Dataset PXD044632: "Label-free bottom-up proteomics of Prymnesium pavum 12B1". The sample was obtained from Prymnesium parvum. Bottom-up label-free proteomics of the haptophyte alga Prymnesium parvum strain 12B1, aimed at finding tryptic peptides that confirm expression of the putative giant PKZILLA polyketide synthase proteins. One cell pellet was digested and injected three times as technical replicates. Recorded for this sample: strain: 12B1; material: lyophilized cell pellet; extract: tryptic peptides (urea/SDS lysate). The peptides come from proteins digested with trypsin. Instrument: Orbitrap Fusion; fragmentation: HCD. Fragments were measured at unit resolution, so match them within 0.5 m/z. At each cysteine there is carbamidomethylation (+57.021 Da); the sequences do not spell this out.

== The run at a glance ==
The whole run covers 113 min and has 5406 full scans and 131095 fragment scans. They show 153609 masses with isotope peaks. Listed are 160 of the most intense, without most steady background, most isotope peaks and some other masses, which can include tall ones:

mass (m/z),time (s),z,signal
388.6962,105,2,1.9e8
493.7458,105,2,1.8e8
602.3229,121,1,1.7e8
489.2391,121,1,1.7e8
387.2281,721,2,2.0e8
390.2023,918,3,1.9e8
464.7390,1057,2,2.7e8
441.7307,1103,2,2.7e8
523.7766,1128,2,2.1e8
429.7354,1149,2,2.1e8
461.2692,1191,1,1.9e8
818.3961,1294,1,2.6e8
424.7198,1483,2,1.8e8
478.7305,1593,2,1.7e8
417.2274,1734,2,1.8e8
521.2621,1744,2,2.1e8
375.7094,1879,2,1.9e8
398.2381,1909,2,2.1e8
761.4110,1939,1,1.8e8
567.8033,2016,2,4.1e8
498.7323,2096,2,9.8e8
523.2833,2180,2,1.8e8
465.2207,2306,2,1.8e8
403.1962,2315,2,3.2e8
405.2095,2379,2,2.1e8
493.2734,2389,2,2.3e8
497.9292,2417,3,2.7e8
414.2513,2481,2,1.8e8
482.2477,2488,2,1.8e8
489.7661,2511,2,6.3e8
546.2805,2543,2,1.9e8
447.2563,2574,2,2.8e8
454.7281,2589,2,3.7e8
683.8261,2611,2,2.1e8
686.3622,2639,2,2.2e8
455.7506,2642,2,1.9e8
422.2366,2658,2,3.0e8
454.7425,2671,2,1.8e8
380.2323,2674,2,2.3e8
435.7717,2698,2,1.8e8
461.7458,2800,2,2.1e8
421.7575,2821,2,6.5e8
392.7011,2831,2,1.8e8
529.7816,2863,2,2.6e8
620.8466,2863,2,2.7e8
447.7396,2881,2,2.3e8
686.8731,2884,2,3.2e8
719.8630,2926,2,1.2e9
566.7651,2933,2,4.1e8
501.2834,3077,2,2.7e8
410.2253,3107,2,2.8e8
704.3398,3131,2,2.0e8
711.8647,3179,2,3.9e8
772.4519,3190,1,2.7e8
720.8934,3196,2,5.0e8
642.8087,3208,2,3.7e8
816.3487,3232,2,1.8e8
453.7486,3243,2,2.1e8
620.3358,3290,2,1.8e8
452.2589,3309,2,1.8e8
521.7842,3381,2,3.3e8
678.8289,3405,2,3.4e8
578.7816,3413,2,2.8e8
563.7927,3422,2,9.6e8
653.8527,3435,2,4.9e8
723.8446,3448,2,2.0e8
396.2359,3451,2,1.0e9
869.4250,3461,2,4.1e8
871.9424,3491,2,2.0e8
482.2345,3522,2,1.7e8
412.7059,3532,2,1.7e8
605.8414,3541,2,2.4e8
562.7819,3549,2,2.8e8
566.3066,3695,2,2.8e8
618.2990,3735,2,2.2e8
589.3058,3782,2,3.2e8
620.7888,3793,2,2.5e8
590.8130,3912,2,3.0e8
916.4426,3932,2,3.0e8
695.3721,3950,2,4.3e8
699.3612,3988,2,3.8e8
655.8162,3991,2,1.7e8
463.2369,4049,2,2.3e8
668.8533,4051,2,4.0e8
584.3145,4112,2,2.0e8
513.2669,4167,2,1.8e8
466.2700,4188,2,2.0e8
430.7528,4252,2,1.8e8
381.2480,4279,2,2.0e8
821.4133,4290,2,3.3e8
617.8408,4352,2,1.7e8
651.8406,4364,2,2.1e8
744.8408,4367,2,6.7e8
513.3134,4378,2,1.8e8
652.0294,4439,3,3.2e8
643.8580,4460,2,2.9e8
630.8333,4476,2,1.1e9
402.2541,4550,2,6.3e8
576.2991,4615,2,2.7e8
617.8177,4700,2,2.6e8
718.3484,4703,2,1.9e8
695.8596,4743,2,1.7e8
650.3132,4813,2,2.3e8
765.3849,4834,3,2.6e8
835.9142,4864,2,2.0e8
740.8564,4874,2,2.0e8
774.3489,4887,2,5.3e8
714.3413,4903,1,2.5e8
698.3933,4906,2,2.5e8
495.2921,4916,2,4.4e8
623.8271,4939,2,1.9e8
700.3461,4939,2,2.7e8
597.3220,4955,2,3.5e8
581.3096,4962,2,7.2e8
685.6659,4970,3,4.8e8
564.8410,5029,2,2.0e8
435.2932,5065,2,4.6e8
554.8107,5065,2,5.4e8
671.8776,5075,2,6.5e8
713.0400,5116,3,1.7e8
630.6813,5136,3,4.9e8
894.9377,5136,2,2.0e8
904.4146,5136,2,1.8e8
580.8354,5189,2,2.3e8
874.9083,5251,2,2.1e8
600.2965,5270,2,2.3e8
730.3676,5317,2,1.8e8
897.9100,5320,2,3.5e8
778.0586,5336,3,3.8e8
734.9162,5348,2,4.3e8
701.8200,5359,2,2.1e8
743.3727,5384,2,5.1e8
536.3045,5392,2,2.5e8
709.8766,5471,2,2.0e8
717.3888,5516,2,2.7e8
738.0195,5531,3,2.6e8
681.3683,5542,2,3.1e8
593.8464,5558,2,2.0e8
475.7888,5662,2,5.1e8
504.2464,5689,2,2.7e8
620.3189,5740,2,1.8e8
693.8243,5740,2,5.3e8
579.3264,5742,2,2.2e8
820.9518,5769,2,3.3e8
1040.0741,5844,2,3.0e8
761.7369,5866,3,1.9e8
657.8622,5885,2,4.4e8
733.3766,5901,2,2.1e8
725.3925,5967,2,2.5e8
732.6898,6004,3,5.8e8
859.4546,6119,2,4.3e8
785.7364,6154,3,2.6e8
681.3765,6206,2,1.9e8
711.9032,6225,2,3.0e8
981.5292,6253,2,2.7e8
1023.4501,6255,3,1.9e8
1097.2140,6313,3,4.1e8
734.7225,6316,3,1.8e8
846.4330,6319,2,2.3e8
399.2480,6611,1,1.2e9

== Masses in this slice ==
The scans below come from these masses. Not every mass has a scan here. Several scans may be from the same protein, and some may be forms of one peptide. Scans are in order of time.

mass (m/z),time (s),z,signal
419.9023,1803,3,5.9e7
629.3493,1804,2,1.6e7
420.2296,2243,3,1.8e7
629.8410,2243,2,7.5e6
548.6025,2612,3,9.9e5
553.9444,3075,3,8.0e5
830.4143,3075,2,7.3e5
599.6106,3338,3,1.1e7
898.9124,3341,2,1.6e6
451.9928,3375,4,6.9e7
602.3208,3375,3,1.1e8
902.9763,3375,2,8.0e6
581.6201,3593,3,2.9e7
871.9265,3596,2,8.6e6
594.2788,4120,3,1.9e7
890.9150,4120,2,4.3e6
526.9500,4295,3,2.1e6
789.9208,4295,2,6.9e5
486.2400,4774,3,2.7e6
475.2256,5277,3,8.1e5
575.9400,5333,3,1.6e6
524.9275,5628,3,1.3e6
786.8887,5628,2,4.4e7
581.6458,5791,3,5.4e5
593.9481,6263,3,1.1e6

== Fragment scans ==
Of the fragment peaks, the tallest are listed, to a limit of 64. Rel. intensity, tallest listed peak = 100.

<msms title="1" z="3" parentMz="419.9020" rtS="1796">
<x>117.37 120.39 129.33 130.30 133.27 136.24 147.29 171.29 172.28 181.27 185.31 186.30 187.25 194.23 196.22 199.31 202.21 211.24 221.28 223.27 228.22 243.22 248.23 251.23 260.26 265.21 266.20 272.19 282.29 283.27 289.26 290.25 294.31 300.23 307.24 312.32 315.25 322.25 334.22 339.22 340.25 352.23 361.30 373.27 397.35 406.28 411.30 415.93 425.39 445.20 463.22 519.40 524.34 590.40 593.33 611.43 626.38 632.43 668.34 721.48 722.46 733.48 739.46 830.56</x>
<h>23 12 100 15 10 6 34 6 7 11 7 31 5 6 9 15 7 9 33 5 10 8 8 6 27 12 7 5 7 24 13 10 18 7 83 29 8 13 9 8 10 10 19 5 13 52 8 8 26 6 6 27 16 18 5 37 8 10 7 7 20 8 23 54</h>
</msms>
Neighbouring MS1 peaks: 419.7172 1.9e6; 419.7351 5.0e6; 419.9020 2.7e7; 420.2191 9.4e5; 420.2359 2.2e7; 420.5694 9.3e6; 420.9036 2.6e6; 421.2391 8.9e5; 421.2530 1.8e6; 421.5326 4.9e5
Suggested sequence: AGNGKPTLIVCK (0.99)
Source protein: Transketolase (AB1Y20_001619, A0AB34K965)
Matched peaks:
  129.33 b2 or y1-H2O
  147.29 y1
  243.22 b3
  260.26 y4^2
  272.19 a4
  282.29 b4-H2O
  289.26 y2-H2O
  300.23 b4
  307.24 y2
  361.30 b8-H2O^2
  406.28 y3
  411.30 b5-NH3
  415.93 y7^2
  519.40 y4
  626.38 b7
  632.43 y5
  721.48 b8-H2O
  733.48 y6
  739.46 b8
  830.56 y7

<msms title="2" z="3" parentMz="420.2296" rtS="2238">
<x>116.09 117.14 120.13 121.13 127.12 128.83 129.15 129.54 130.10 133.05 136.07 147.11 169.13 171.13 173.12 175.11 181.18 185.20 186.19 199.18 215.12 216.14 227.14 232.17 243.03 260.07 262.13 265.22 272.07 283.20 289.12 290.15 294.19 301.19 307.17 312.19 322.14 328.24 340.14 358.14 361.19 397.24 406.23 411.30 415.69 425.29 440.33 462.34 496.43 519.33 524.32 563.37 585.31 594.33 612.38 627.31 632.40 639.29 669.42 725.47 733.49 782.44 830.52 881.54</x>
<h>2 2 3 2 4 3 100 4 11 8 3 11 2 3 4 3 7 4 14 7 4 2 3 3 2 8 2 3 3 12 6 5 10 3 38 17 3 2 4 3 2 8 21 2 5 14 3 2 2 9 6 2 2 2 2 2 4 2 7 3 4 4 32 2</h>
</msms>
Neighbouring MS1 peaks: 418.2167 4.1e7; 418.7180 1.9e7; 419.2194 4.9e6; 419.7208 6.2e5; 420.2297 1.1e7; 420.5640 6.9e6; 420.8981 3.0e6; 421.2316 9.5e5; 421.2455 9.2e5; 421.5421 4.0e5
Against scan 1, this peptide measures about 0.98 Da heavier. The peaks in common include that scan's y1, y2, y3, y4, y4^2, y5, y6 and y7.
Suggested sequence: AGN(deam)GKPTLIVCK (0.85)
Source protein: Transketolase (AB1Y20_001619, A0AB34K965)
Matched peaks:
  129.15 b2 or y1-H2O
  147.11 y1
  227.14 b3-NH3
  260.07 y4^2
  283.20 b4-H2O
  289.12 y2-H2O
  301.19 b4
  307.17 y2
  406.23 y3
  519.33 y4
  594.33 y11^2
  627.31 b7
  632.40 y5
  733.49 y6
  830.52 y7

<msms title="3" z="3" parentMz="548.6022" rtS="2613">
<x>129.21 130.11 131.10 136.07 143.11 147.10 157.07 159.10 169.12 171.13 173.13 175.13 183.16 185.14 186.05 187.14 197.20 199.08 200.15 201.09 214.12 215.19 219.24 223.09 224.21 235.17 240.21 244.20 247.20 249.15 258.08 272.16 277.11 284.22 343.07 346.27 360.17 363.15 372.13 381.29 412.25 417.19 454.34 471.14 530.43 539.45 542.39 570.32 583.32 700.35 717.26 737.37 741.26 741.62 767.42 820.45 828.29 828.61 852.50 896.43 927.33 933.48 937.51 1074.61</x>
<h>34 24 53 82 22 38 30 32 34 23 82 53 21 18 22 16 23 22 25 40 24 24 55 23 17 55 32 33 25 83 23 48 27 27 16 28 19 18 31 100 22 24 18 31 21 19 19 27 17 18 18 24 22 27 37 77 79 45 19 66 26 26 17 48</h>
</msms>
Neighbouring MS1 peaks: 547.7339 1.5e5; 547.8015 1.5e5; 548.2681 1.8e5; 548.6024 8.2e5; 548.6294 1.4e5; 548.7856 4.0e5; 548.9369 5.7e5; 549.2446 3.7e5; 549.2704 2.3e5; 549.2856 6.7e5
Suggested sequence: VNEQVFVSGTSDPHK (0.99)
Source protein: RNA helicase (AB1Y20_020758, A0AB34JYJ2)
Matched peaks:
  129.21 y1-H2O
  147.10 y1
  186.05 a2
  197.20 b2-NH3
  214.12 b2
  277.11 y8^3
  284.22 y2
  381.29 y3
  471.14 b4
  570.32 b5
  583.32 y5
  700.35 b6-NH3
  717.26 b6
  741.26 y7
  828.29 y8
  927.33 y9
  1074.61 y10

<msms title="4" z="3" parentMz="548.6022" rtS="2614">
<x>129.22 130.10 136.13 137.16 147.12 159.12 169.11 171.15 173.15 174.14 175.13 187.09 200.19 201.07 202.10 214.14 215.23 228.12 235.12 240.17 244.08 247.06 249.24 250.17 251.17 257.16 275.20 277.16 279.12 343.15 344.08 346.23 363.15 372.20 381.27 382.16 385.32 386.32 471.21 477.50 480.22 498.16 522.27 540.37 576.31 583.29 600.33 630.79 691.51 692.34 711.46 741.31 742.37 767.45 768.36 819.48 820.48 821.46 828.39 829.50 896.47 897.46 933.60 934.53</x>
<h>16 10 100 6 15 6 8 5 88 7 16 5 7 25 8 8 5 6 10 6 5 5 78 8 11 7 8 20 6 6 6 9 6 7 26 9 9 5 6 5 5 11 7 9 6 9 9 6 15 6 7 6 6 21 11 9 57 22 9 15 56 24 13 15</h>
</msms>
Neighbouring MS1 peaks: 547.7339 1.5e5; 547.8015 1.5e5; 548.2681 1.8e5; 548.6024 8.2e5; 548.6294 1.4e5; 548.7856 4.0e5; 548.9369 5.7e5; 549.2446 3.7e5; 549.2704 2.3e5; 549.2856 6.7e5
Same precursor as scan 3 and at about the same time. Shared peaks include scan 3's b2, b4, y1, y3, y5, y7 and y8.
Suggested sequence: VNEQVFVSGTSDPHK (0.90)
Source protein: RNA helicase (AB1Y20_020758, A0AB34JYJ2)
Matched peaks:
  147.12 y1
  214.14 b2
  343.15 b3
  381.27 y3
  382.16 y3+i
  471.21 b4
  583.29 y5
  741.31 y7
  828.39 y8

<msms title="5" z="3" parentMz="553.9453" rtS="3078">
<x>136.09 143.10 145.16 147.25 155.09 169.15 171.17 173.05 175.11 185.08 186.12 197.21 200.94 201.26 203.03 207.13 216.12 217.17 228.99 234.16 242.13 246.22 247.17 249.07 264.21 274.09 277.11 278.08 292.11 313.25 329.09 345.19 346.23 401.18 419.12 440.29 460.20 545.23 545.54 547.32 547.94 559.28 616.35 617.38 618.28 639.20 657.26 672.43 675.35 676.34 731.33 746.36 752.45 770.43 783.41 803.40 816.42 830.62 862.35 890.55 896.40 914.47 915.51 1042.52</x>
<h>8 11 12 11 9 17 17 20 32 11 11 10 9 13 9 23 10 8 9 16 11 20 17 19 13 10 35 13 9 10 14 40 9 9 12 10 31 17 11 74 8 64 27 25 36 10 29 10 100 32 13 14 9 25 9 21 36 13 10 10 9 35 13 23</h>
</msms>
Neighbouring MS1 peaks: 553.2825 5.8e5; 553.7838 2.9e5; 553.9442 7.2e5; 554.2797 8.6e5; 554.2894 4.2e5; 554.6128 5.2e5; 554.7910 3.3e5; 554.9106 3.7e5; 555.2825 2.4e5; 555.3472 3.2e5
Suggested sequence: ELREELSGAGASDVAR (0.99)
Source protein: Uncharacterized protein (AB1Y20_015607, A0AB34K1F6)
Matched peaks:
  175.11 y1
  246.22 y2
  345.19 y3
  460.20 y4
  547.32 y5
  618.28 y6
  657.26 b5 or y7-H2O
  675.35 y7
  676.34 y7+i
  746.36 y8
  770.43 b6
  803.40 y9
  890.55 y10
  896.40 b8-H2O
  914.47 b8
  915.51 b8+i
  1042.52 b10

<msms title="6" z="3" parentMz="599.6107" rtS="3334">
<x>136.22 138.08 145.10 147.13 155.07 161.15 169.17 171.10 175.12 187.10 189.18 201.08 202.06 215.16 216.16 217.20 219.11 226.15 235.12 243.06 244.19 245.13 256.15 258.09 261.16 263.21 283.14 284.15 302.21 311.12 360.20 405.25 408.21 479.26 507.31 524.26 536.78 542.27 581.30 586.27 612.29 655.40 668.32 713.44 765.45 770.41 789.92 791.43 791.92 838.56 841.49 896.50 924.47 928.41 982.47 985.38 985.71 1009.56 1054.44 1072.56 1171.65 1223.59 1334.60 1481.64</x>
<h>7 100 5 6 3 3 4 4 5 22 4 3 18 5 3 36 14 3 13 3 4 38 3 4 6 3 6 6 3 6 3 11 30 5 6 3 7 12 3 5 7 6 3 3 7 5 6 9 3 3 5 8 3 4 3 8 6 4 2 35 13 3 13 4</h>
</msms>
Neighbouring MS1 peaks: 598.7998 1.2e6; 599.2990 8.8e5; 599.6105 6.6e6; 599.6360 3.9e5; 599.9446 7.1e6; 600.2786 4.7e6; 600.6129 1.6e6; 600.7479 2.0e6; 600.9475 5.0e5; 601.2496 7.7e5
Suggested sequence: AM(ox)PFYVSGSADLHGSNK (0.99)
Source protein: Transketolase (AB1Y20_001619, A0AB34K965)
Matched peaks:
  136.22 imm. Y
  147.13 y1
  201.08 b2-H2O
  202.06 b2-NH3
  219.11 b2
  244.19 y2-NH3
  261.16 y2
  405.25 y4
  524.26 y5-H2O
  536.78 y11^2
  542.27 y5
  586.27 y12^2
  655.40 y6
  770.41 y7
  789.92 y15^2
  841.49 y8
  928.41 y9
  985.38 y10
  1009.56 b10-H2O
  1072.56 y11
  1171.65 y12
  1334.60 y13
  1481.64 y14

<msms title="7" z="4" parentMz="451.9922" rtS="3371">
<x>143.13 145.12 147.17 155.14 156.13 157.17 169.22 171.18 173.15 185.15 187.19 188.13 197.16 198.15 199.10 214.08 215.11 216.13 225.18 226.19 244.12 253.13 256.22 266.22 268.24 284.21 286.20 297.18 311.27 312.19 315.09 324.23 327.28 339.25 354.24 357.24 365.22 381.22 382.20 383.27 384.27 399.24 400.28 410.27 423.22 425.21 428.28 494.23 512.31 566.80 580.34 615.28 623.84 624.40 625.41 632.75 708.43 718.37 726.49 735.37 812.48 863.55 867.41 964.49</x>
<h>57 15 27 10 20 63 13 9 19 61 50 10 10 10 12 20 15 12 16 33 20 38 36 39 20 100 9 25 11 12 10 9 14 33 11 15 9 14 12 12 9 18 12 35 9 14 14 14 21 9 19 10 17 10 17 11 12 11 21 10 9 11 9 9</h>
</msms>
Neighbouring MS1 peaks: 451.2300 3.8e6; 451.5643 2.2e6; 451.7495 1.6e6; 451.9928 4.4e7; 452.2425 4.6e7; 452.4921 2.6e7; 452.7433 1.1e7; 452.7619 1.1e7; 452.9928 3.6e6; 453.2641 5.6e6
Suggested sequence: LAAATLNTADHTIIDHK (0.99)
Source protein: Transketolase (AB1Y20_001619, A0AB34K965)
Matched peaks:
  147.17 y1
  157.17 a2
  185.15 b2
  256.22 b3
  266.22 y2-H2O
  284.21 y2
  327.28 b4
  381.22 y3-H2O
  399.24 y3
  410.27 b5-H2O
  428.28 b5
  512.31 y4
  625.41 y5
  708.43 y6-H2O
  726.49 y6
  863.55 y7

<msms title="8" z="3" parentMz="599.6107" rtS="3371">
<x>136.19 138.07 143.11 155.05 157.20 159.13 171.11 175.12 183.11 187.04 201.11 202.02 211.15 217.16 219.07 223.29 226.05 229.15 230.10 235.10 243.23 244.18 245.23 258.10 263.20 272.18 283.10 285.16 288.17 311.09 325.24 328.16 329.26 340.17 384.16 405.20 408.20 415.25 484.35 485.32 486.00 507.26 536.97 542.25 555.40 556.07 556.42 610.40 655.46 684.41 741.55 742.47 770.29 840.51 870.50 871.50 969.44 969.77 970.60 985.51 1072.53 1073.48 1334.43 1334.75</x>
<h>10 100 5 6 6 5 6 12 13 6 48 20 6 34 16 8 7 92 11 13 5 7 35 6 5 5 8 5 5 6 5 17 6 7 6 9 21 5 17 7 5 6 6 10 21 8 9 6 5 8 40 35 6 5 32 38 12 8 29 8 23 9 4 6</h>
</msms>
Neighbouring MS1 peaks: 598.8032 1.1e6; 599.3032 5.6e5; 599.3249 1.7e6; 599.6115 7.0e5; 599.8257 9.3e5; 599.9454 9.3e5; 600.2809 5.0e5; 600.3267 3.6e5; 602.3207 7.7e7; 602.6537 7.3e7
Same precursor as scan 6. The peaks in common include scan 6's y4, y5, y6, y7, y10, y11, y11^2 and y13.
Suggested sequence: AM(ox)PFYVSGSADLHGSNK (0.99)
Source protein: Transketolase (AB1Y20_001619, A0AB34K965)
Matched peaks:
  136.19 imm. Y
  201.11 b2-H2O
  219.07 b2
  243.23 y2-H2O
  244.18 y2-NH3
  288.17 a3
  328.16 y6^2
  405.20 y4
  484.35 y10-H2O^2
  536.97 y11^2
  542.25 y5
  655.46 y6
  741.55 y14^2
  770.29 y7
  985.51 y10
  1072.53 y11
  1073.48 y11+i
  1334.75 y13

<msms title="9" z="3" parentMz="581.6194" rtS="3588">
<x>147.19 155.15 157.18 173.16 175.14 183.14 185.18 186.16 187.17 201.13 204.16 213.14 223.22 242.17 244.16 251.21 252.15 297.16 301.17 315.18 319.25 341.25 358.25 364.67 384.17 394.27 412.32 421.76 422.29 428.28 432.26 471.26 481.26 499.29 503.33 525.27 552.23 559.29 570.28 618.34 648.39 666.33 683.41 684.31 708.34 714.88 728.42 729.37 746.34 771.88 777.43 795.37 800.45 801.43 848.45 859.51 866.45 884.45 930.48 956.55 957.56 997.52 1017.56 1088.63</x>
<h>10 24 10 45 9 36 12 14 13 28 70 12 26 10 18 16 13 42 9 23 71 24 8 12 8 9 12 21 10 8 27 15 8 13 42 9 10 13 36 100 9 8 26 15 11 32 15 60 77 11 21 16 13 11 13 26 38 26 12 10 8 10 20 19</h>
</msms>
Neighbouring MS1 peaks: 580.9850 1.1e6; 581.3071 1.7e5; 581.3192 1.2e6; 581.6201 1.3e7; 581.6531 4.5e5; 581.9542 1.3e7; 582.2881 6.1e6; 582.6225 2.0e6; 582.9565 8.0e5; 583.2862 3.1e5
Suggested sequence: EANPDKASALQDAIDGK (0.99)
Source protein: Transketolase (AB1Y20_001619, A0AB34K965)
Matched peaks:
  147.19 y1
  173.16 a2
  183.14 b2-H2O
  186.16 y2-H2O
  201.13 b2
  204.16 y2
  297.16 b3-H2O
  301.17 y3-H2O
  315.18 b3
  319.25 y3
  384.17 a4
  394.27 b4-H2O
  412.32 b4
  432.26 y4
  499.29 b10^2 or a5
  503.33 y5
  618.34 y6
  666.33 y13^2
  708.34 b7-H2O
  714.88 y14^2
  728.42 y7-H2O
  729.37 y7-NH3
  746.34 y7
  771.88 y15^2
  795.37 b8-H2O
  859.51 y8
  866.45 b9-H2O
  884.45 b9
  930.48 y9
  997.52 b10
  1017.56 y10
  1088.63 y11

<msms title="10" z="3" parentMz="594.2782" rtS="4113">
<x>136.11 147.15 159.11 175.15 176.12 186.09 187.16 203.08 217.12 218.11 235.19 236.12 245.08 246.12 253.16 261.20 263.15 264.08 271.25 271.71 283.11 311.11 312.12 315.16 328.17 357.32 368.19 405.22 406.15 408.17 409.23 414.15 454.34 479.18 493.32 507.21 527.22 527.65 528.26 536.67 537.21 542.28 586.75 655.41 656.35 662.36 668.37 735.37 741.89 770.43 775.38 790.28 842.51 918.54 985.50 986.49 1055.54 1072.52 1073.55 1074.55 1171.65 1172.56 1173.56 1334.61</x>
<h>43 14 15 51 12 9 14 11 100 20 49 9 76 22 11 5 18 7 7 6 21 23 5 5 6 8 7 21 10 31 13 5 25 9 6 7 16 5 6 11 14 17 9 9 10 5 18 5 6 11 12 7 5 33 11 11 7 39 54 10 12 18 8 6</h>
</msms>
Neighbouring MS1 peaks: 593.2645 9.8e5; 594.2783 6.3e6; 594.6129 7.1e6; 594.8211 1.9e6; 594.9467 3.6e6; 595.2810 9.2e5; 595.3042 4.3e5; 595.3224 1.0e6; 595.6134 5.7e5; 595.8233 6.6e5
Relative to scan 6, this peptide measures about 16.00 Da lighter. The peaks in common include that scan's y7, y10, y11, y11^2, y12, y12^2, y13 and y15^2. Moved by the same mass: that scan's b2 to 203.08.
Suggested sequence: AMPFYVSGSADLHGSNK (0.99)
Source protein: Transketolase (AB1Y20_001619, A0AB34K965)
Matched peaks:
  136.11 imm. Y
  147.15 y1
  175.15 a2
  203.08 b2
  261.20 y2
  271.71 y5^2
  328.17 y6^2
  405.22 y4
  493.32 y10^2
  527.22 y15^3
  537.21 y11^2
  542.28 y5
  586.75 y12^2
  655.41 y6
  770.43 y7
  790.28 y15^2
  985.50 y10
  1055.54 y11-NH3
  1072.52 y11
  1171.65 y12
  1334.61 y13

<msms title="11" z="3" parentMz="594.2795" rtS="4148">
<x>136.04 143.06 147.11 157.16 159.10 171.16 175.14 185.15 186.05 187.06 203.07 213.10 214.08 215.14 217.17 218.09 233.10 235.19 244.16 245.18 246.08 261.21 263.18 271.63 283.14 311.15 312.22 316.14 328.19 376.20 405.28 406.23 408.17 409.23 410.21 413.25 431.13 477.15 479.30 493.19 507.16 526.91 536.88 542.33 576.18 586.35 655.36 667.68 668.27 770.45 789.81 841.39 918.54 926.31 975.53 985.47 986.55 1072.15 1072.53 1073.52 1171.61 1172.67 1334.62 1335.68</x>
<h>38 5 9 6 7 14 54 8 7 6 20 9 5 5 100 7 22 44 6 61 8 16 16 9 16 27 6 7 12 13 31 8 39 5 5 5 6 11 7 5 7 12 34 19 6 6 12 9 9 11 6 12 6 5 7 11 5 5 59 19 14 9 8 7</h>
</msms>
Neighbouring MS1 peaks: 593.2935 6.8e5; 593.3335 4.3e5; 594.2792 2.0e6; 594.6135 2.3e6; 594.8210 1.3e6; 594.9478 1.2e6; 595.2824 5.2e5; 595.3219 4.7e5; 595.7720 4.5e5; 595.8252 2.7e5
Same precursor as scan 10. The peaks in common include scan 10's y10^2, y11, y11^2, y12, y12^2, y13, y15^2 and y15^3.
Suggested sequence: AMPFYVSGSADLHGSNK (0.99)
Source protein: Transketolase (AB1Y20_001619, A0AB34K965)
Matched peaks:
  136.04 imm. Y
  147.11 y1
  175.14 a2
  185.15 b2-H2O
  203.07 b2
  244.16 y2-NH3
  261.21 y2
  271.63 y5^2
  283.14 b3-NH3
  328.19 y6^2
  405.28 y4
  406.23 y4+i
  493.19 y10^2
  526.91 y15^3
  536.88 y11^2
  542.33 y5
  586.35 y12^2
  655.36 y6
  667.68 y13^2
  770.45 y7
  789.81 y15^2
  841.39 y8
  985.47 y10
  986.55 y10+i
  1072.53 y11
  1073.52 y11+i
  1171.61 y12
  1172.67 y12+i
  1334.62 y13
  1335.68 y13+i

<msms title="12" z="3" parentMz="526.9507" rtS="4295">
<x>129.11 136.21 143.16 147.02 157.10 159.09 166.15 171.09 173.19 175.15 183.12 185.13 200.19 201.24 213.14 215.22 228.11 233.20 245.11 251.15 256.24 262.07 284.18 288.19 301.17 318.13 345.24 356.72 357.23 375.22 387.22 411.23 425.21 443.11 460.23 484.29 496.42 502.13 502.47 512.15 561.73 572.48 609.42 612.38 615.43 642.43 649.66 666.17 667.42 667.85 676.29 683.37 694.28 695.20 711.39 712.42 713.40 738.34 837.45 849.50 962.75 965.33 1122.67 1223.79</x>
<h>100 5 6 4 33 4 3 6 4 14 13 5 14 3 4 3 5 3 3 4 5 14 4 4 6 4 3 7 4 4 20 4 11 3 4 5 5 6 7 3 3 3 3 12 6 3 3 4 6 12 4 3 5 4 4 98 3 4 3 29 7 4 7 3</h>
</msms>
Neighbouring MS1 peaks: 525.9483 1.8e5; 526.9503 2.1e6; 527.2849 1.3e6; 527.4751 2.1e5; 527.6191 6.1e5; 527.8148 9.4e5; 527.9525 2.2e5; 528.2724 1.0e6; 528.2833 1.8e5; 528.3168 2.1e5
Suggested sequence: GVAQTCLHPIDVLR (0.99)
Source protein: Uncharacterized protein (AB1Y20_009172, A0AB34K3F7)
Matched peaks:
  129.11 a2
  157.10 b2
  175.15 y1
  200.19 a3
  228.11 b3
  288.19 y2
  387.22 y3
  425.21 y7^2 or b8-H2O^2
  484.29 y4-H2O
  561.73 y9^2
  612.38 y10^2
  615.43 y5
  667.85 y11-NH3^2 or y11-H2O^2
  676.29 y11^2
  712.42 y6
  713.40 y6+i
  849.50 y7
  1122.67 y9
  1223.79 y10

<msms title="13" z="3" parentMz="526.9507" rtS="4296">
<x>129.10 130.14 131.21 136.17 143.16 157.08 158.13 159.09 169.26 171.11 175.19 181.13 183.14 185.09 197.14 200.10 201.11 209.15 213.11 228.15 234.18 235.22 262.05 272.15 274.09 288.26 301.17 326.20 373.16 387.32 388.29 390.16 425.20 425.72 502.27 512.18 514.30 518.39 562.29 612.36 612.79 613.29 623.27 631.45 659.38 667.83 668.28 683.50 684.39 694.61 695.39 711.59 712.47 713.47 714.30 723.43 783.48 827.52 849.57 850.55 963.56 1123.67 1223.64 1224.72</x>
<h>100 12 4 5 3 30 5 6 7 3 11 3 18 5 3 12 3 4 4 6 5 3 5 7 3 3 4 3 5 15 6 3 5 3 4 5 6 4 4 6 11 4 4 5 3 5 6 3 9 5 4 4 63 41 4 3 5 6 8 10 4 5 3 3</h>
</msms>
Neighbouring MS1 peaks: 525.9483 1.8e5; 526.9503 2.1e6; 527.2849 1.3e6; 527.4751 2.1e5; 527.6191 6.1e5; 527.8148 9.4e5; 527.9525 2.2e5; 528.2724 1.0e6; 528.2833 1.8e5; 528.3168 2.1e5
Same precursor as scan 12 and at about the same time. The peaks in common include that scan's b3, y1, y2, y3, y6, y7, y10 and y10^2.
Suggested sequence: GVAQTCLHPIDVLR (0.99)
Source protein: Uncharacterized protein (AB1Y20_009172, A0AB34K3F7)
Matched peaks:
  129.10 a2
  157.08 b2
  175.19 y1
  200.10 a3
  228.15 b3
  288.26 y2
  387.32 y3
  502.27 y4
  612.79 y10^2
  712.47 y6
  849.57 y7
  1223.64 y10

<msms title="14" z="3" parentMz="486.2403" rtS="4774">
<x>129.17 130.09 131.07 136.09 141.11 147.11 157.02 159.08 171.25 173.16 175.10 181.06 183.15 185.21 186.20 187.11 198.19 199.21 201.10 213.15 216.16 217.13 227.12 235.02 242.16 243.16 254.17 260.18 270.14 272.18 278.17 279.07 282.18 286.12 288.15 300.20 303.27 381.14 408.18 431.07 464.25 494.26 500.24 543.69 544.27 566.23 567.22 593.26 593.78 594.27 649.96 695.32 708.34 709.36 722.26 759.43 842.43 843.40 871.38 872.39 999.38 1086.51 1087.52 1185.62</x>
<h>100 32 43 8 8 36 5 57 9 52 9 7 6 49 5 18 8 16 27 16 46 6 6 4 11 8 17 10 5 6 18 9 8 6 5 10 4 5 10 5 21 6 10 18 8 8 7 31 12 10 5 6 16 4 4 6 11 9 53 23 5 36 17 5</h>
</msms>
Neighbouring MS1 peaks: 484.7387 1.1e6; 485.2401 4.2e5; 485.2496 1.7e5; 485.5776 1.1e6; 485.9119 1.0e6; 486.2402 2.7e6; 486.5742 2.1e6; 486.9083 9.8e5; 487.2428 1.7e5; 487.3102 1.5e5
Suggested sequence: ASLVSKYDEWMK (0.99)
Source protein: Transketolase (AB1Y20_001619, A0AB34K965)
Matched peaks:
  129.17 y1-H2O
  131.07 a2
  136.09 imm. Y
  141.11 b2-H2O
  147.11 y1
  254.17 b3-H2O
  260.18 y2-H2O
  272.18 b3
  278.17 y2
  464.25 y3
  500.24 y7^2
  543.69 y8^2
  593.26 y4
  593.78 y9^2
  649.96 y10^2
  708.34 y5
  709.36 y5+i
  871.38 y6
  872.39 y6+i
  999.38 y7
  1086.51 y8
  1087.52 y8+i
  1185.62 y9

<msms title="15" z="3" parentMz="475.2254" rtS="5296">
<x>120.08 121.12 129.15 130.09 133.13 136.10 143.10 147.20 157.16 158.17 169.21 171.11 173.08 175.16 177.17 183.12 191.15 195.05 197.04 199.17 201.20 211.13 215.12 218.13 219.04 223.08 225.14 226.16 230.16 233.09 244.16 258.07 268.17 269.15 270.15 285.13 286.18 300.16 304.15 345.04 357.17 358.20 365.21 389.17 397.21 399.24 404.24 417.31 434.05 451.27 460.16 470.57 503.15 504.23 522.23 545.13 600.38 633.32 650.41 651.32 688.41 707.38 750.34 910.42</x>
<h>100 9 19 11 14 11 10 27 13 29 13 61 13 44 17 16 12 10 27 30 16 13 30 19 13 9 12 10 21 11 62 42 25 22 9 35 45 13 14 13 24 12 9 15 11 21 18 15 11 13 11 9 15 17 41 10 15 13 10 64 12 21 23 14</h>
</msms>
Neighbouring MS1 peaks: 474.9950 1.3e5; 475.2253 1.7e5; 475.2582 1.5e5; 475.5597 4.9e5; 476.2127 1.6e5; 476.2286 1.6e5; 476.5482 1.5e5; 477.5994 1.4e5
Suggested sequence: VVSMPCVEAFER (0.99)
Source protein: Transketolase (AB1Y20_001619, A0AB34K965)
Matched peaks:
  120.08 imm. F
  171.11 a2
  175.16 y1
  199.17 b2
  268.17 b3-H2O
  286.18 b3
  304.15 y2
  399.24 b4-H2O
  417.31 b4
  451.27 y3
  504.23 y8^2 or y4-H2O
  522.23 y4
  633.32 y5-H2O
  651.32 y5
  750.34 y6
  910.42 y7

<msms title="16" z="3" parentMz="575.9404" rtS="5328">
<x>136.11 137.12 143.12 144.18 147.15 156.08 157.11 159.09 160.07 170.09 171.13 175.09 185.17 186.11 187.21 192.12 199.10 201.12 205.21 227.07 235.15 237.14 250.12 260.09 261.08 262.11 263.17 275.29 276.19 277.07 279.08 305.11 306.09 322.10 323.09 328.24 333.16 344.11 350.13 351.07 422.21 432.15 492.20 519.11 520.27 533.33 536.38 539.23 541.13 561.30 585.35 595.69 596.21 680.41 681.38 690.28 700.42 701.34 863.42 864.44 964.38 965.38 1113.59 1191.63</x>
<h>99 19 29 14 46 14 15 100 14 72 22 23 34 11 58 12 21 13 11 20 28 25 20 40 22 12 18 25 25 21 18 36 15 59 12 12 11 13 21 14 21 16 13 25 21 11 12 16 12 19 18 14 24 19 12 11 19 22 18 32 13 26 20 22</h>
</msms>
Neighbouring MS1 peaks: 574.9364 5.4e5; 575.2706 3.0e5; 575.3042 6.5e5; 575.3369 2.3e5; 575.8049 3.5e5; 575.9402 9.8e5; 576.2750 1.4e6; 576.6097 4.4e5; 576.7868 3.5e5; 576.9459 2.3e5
Suggested sequence: WYVSPETYDYFKK (0.99)
Source protein: Transketolase (AB1Y20_001619, A0AB34K965)
Matched peaks:
  136.11 imm. Y
  147.15 y1
  159.09 imm. W
  275.29 y2
  322.10 a2
  350.13 b2
  422.21 y3
  432.15 y6^2 or b7^2
  536.38 b4
  585.35 y4
  596.21 y9^2
  700.42 y5
  863.42 y6 or b7
  964.38 y7

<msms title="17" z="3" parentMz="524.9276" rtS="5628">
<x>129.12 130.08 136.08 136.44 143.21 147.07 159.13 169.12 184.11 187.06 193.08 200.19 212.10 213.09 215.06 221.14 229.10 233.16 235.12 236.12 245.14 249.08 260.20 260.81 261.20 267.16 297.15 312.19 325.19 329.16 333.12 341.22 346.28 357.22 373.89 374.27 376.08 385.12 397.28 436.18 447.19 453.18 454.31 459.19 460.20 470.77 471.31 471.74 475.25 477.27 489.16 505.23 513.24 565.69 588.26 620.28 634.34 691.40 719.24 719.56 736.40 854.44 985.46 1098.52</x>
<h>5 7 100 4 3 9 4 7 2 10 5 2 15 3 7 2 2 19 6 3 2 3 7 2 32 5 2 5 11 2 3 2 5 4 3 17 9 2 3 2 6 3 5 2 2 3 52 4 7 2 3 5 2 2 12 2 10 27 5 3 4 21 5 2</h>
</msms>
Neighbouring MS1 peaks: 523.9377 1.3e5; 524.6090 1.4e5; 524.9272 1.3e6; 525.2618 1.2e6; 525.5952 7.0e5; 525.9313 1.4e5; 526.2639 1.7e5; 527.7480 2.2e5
Suggested sequence: VDPYIMYGYPNLK (0.99)
Source protein: 60S ribosomal protein L7 (AB1Y20_013660, A0AB34IG56)
Matched peaks:
  129.12 y1-H2O
  130.08 y1-NH3
  136.08 imm. Y
  147.07 y1
  187.06 a2
  215.06 b2
  260.20 y2
  312.19 b3
  346.28 y6^2
  357.22 y3-NH3
  374.27 y3
  447.19 a4
  454.31 y4-NH3
  471.31 y4
  475.25 b4
  588.26 b5
  634.34 y5
  691.40 y6
  854.44 y7
  985.46 y8
  1098.52 y9

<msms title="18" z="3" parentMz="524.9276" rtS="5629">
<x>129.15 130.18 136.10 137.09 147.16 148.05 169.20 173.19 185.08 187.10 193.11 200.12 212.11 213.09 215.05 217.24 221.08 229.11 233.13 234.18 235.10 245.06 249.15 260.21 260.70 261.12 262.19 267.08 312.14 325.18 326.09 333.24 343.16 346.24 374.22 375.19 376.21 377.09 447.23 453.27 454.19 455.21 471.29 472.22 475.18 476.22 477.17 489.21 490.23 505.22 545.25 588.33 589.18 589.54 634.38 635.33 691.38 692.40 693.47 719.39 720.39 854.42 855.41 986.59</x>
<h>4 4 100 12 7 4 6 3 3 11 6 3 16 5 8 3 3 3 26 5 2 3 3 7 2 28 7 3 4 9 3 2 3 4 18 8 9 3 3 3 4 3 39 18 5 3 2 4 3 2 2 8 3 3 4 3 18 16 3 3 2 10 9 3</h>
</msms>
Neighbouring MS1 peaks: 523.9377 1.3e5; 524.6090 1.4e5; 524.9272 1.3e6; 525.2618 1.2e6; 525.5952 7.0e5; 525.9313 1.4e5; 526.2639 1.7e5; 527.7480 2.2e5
Same precursor as scan 17 and at about the same time. Recurring here: scan 17's y1, y2, y3, y4, y5, y6, y6^2 and y7.
Suggested sequence: VDPYIMYGYPNLK (0.99)
Source protein: 60S ribosomal protein L7 (AB1Y20_013660, A0AB34IG56)
Matched peaks:
  129.15 y1-H2O
  136.10 imm. Y
  147.16 y1
  187.10 a2
  215.05 b2
  260.21 y2
  312.14 b3
  346.24 y6^2
  374.22 y3
  453.27 y4-H2O
  471.29 y4
  475.18 b4
  588.33 b5
  589.18 b5+i
  634.38 y5
  691.38 y6
  719.39 b6
  854.42 y7

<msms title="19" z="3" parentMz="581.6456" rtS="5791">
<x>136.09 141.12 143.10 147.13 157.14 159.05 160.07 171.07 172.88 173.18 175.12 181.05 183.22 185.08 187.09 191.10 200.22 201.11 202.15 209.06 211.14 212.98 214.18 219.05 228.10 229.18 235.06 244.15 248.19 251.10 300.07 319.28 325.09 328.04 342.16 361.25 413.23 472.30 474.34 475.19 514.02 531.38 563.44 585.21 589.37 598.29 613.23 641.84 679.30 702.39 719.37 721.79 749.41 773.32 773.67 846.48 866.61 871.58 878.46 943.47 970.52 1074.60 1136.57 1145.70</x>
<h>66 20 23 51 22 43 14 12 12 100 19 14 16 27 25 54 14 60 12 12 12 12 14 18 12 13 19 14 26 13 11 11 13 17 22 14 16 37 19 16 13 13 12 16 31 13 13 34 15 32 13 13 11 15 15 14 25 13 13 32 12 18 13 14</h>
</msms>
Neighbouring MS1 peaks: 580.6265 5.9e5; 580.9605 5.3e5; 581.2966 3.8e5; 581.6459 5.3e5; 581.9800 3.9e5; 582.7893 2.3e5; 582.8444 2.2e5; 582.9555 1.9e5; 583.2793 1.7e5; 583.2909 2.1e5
Suggested sequence: SLYPHASDVALDLLTK (0.99)
Source protein: Mitogen-activated protein kinase (AB1Y20_018500, A0AB34JPF2)
Matched peaks:
  136.09 imm. Y
  147.13 y1
  173.18 a2
  201.11 b2
  248.19 y2
  361.25 y3
  474.34 y4
  589.37 y5
  598.29 b5
  641.84 y12^2
  702.39 y6
  970.52 b9 or y9-NH3
  1074.60 y10
  1136.57 b11-H2O
  1145.70 y11

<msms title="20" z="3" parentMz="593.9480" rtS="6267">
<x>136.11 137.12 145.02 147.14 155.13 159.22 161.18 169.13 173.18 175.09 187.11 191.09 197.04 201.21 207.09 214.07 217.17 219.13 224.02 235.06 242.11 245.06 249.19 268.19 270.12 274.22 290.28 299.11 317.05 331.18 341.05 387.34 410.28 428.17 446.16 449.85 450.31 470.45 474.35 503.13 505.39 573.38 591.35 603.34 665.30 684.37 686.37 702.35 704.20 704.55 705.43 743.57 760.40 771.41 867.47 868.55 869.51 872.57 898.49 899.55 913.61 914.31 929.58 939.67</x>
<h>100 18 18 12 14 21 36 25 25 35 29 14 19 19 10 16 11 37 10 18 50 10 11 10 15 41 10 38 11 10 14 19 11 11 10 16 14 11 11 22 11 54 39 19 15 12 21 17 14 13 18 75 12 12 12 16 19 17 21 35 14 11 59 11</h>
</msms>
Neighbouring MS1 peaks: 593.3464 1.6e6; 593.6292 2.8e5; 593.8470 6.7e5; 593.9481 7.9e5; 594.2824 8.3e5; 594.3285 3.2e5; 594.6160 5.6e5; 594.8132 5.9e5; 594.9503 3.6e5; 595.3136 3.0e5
Suggested sequence: PGDAEETAAAYISSIER (0.99)
Source protein: Transketolase (AB1Y20_001619, A0AB34K965)
Matched peaks:
  136.11 imm. Y
  155.13 b2
  175.09 y1
  242.11 a3
  270.12 b3
  341.05 b4
  505.39 y9^2
  591.35 y5
  686.37 y6-H2O
  704.20 y6
  771.41 b8
  867.47 y7

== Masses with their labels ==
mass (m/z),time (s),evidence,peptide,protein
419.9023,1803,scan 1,AGNGKPTLIVCK,Transketolase (A0AB34K965)
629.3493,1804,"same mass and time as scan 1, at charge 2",AGNGKPTLIVCK,Transketolase (A0AB34K965)
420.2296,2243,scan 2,AGN(deam)GKPTLIVCK,Transketolase (A0AB34K965)
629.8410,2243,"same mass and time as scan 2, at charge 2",AGN(deam)GKPTLIVCK,Transketolase (A0AB34K965)
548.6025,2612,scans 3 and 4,VNEQVFVSGTSDPHK,RNA helicase (A0AB34JYJ2)
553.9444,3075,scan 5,ELREELSGAGASDVAR,Uncharacterized protein (A0AB34K1F6)
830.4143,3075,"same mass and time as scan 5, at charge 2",ELREELSGAGASDVAR,Uncharacterized protein (A0AB34K1F6)
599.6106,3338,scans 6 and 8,AM(ox)PFYVSGSADLHGSNK,Transketolase (A0AB34K965)
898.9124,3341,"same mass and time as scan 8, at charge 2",AM(ox)PFYVSGSADLHGSNK,Transketolase (A0AB34K965)
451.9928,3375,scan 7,LAAATLNTADHTIIDHK,Transketolase (A0AB34K965)
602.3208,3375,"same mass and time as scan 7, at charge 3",LAAATLNTADHTIIDHK,Transketolase (A0AB34K965)
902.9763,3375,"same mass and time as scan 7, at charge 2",LAAATLNTADHTIIDHK,Transketolase (A0AB34K965)
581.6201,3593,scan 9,EANPDKASALQDAIDGK,Transketolase (A0AB34K965)
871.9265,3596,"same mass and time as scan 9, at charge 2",EANPDKASALQDAIDGK,Transketolase (A0AB34K965)
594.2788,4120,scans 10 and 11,AMPFYVSGSADLHGSNK,Transketolase (A0AB34K965)
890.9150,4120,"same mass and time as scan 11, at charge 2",AMPFYVSGSADLHGSNK,Transketolase (A0AB34K965)
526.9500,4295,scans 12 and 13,GVAQTCLHPIDVLR,Uncharacterized protein (A0AB34K3F7)
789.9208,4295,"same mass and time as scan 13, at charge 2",GVAQTCLHPIDVLR,Uncharacterized protein (A0AB34K3F7)
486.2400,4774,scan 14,ASLVSKYDEWMK,Transketolase (A0AB34K965)
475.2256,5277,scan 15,VVSMPCVEAFER,Transketolase (A0AB34K965)
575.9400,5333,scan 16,WYVSPETYDYFKK,Transketolase (A0AB34K965)
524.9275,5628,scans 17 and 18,VDPYIMYGYPNLK,60S ribosomal protein L7 (A0AB34IG56)
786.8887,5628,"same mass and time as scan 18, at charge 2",VDPYIMYGYPNLK,60S ribosomal protein L7 (A0AB34IG56)
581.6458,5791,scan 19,SLYPHASDVALDLLTK,Mitogen-activated protein kinase (A0AB34JPF2)
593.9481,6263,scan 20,PGDAEETAAAYISSIER,Transketolase (A0AB34K965)

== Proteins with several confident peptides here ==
- Scans 1, 2, 6, 7, 8, 9, 10, 11, 14, 15, 16 and 20: 8 peptides of Transketolase (AB1Y20_001619, A0AB34K965). These scans cover residues 178-194, 278-289, 328-340, 343-354, 361-377, 410-426, 533-549 and 618-629 of its 697 residues.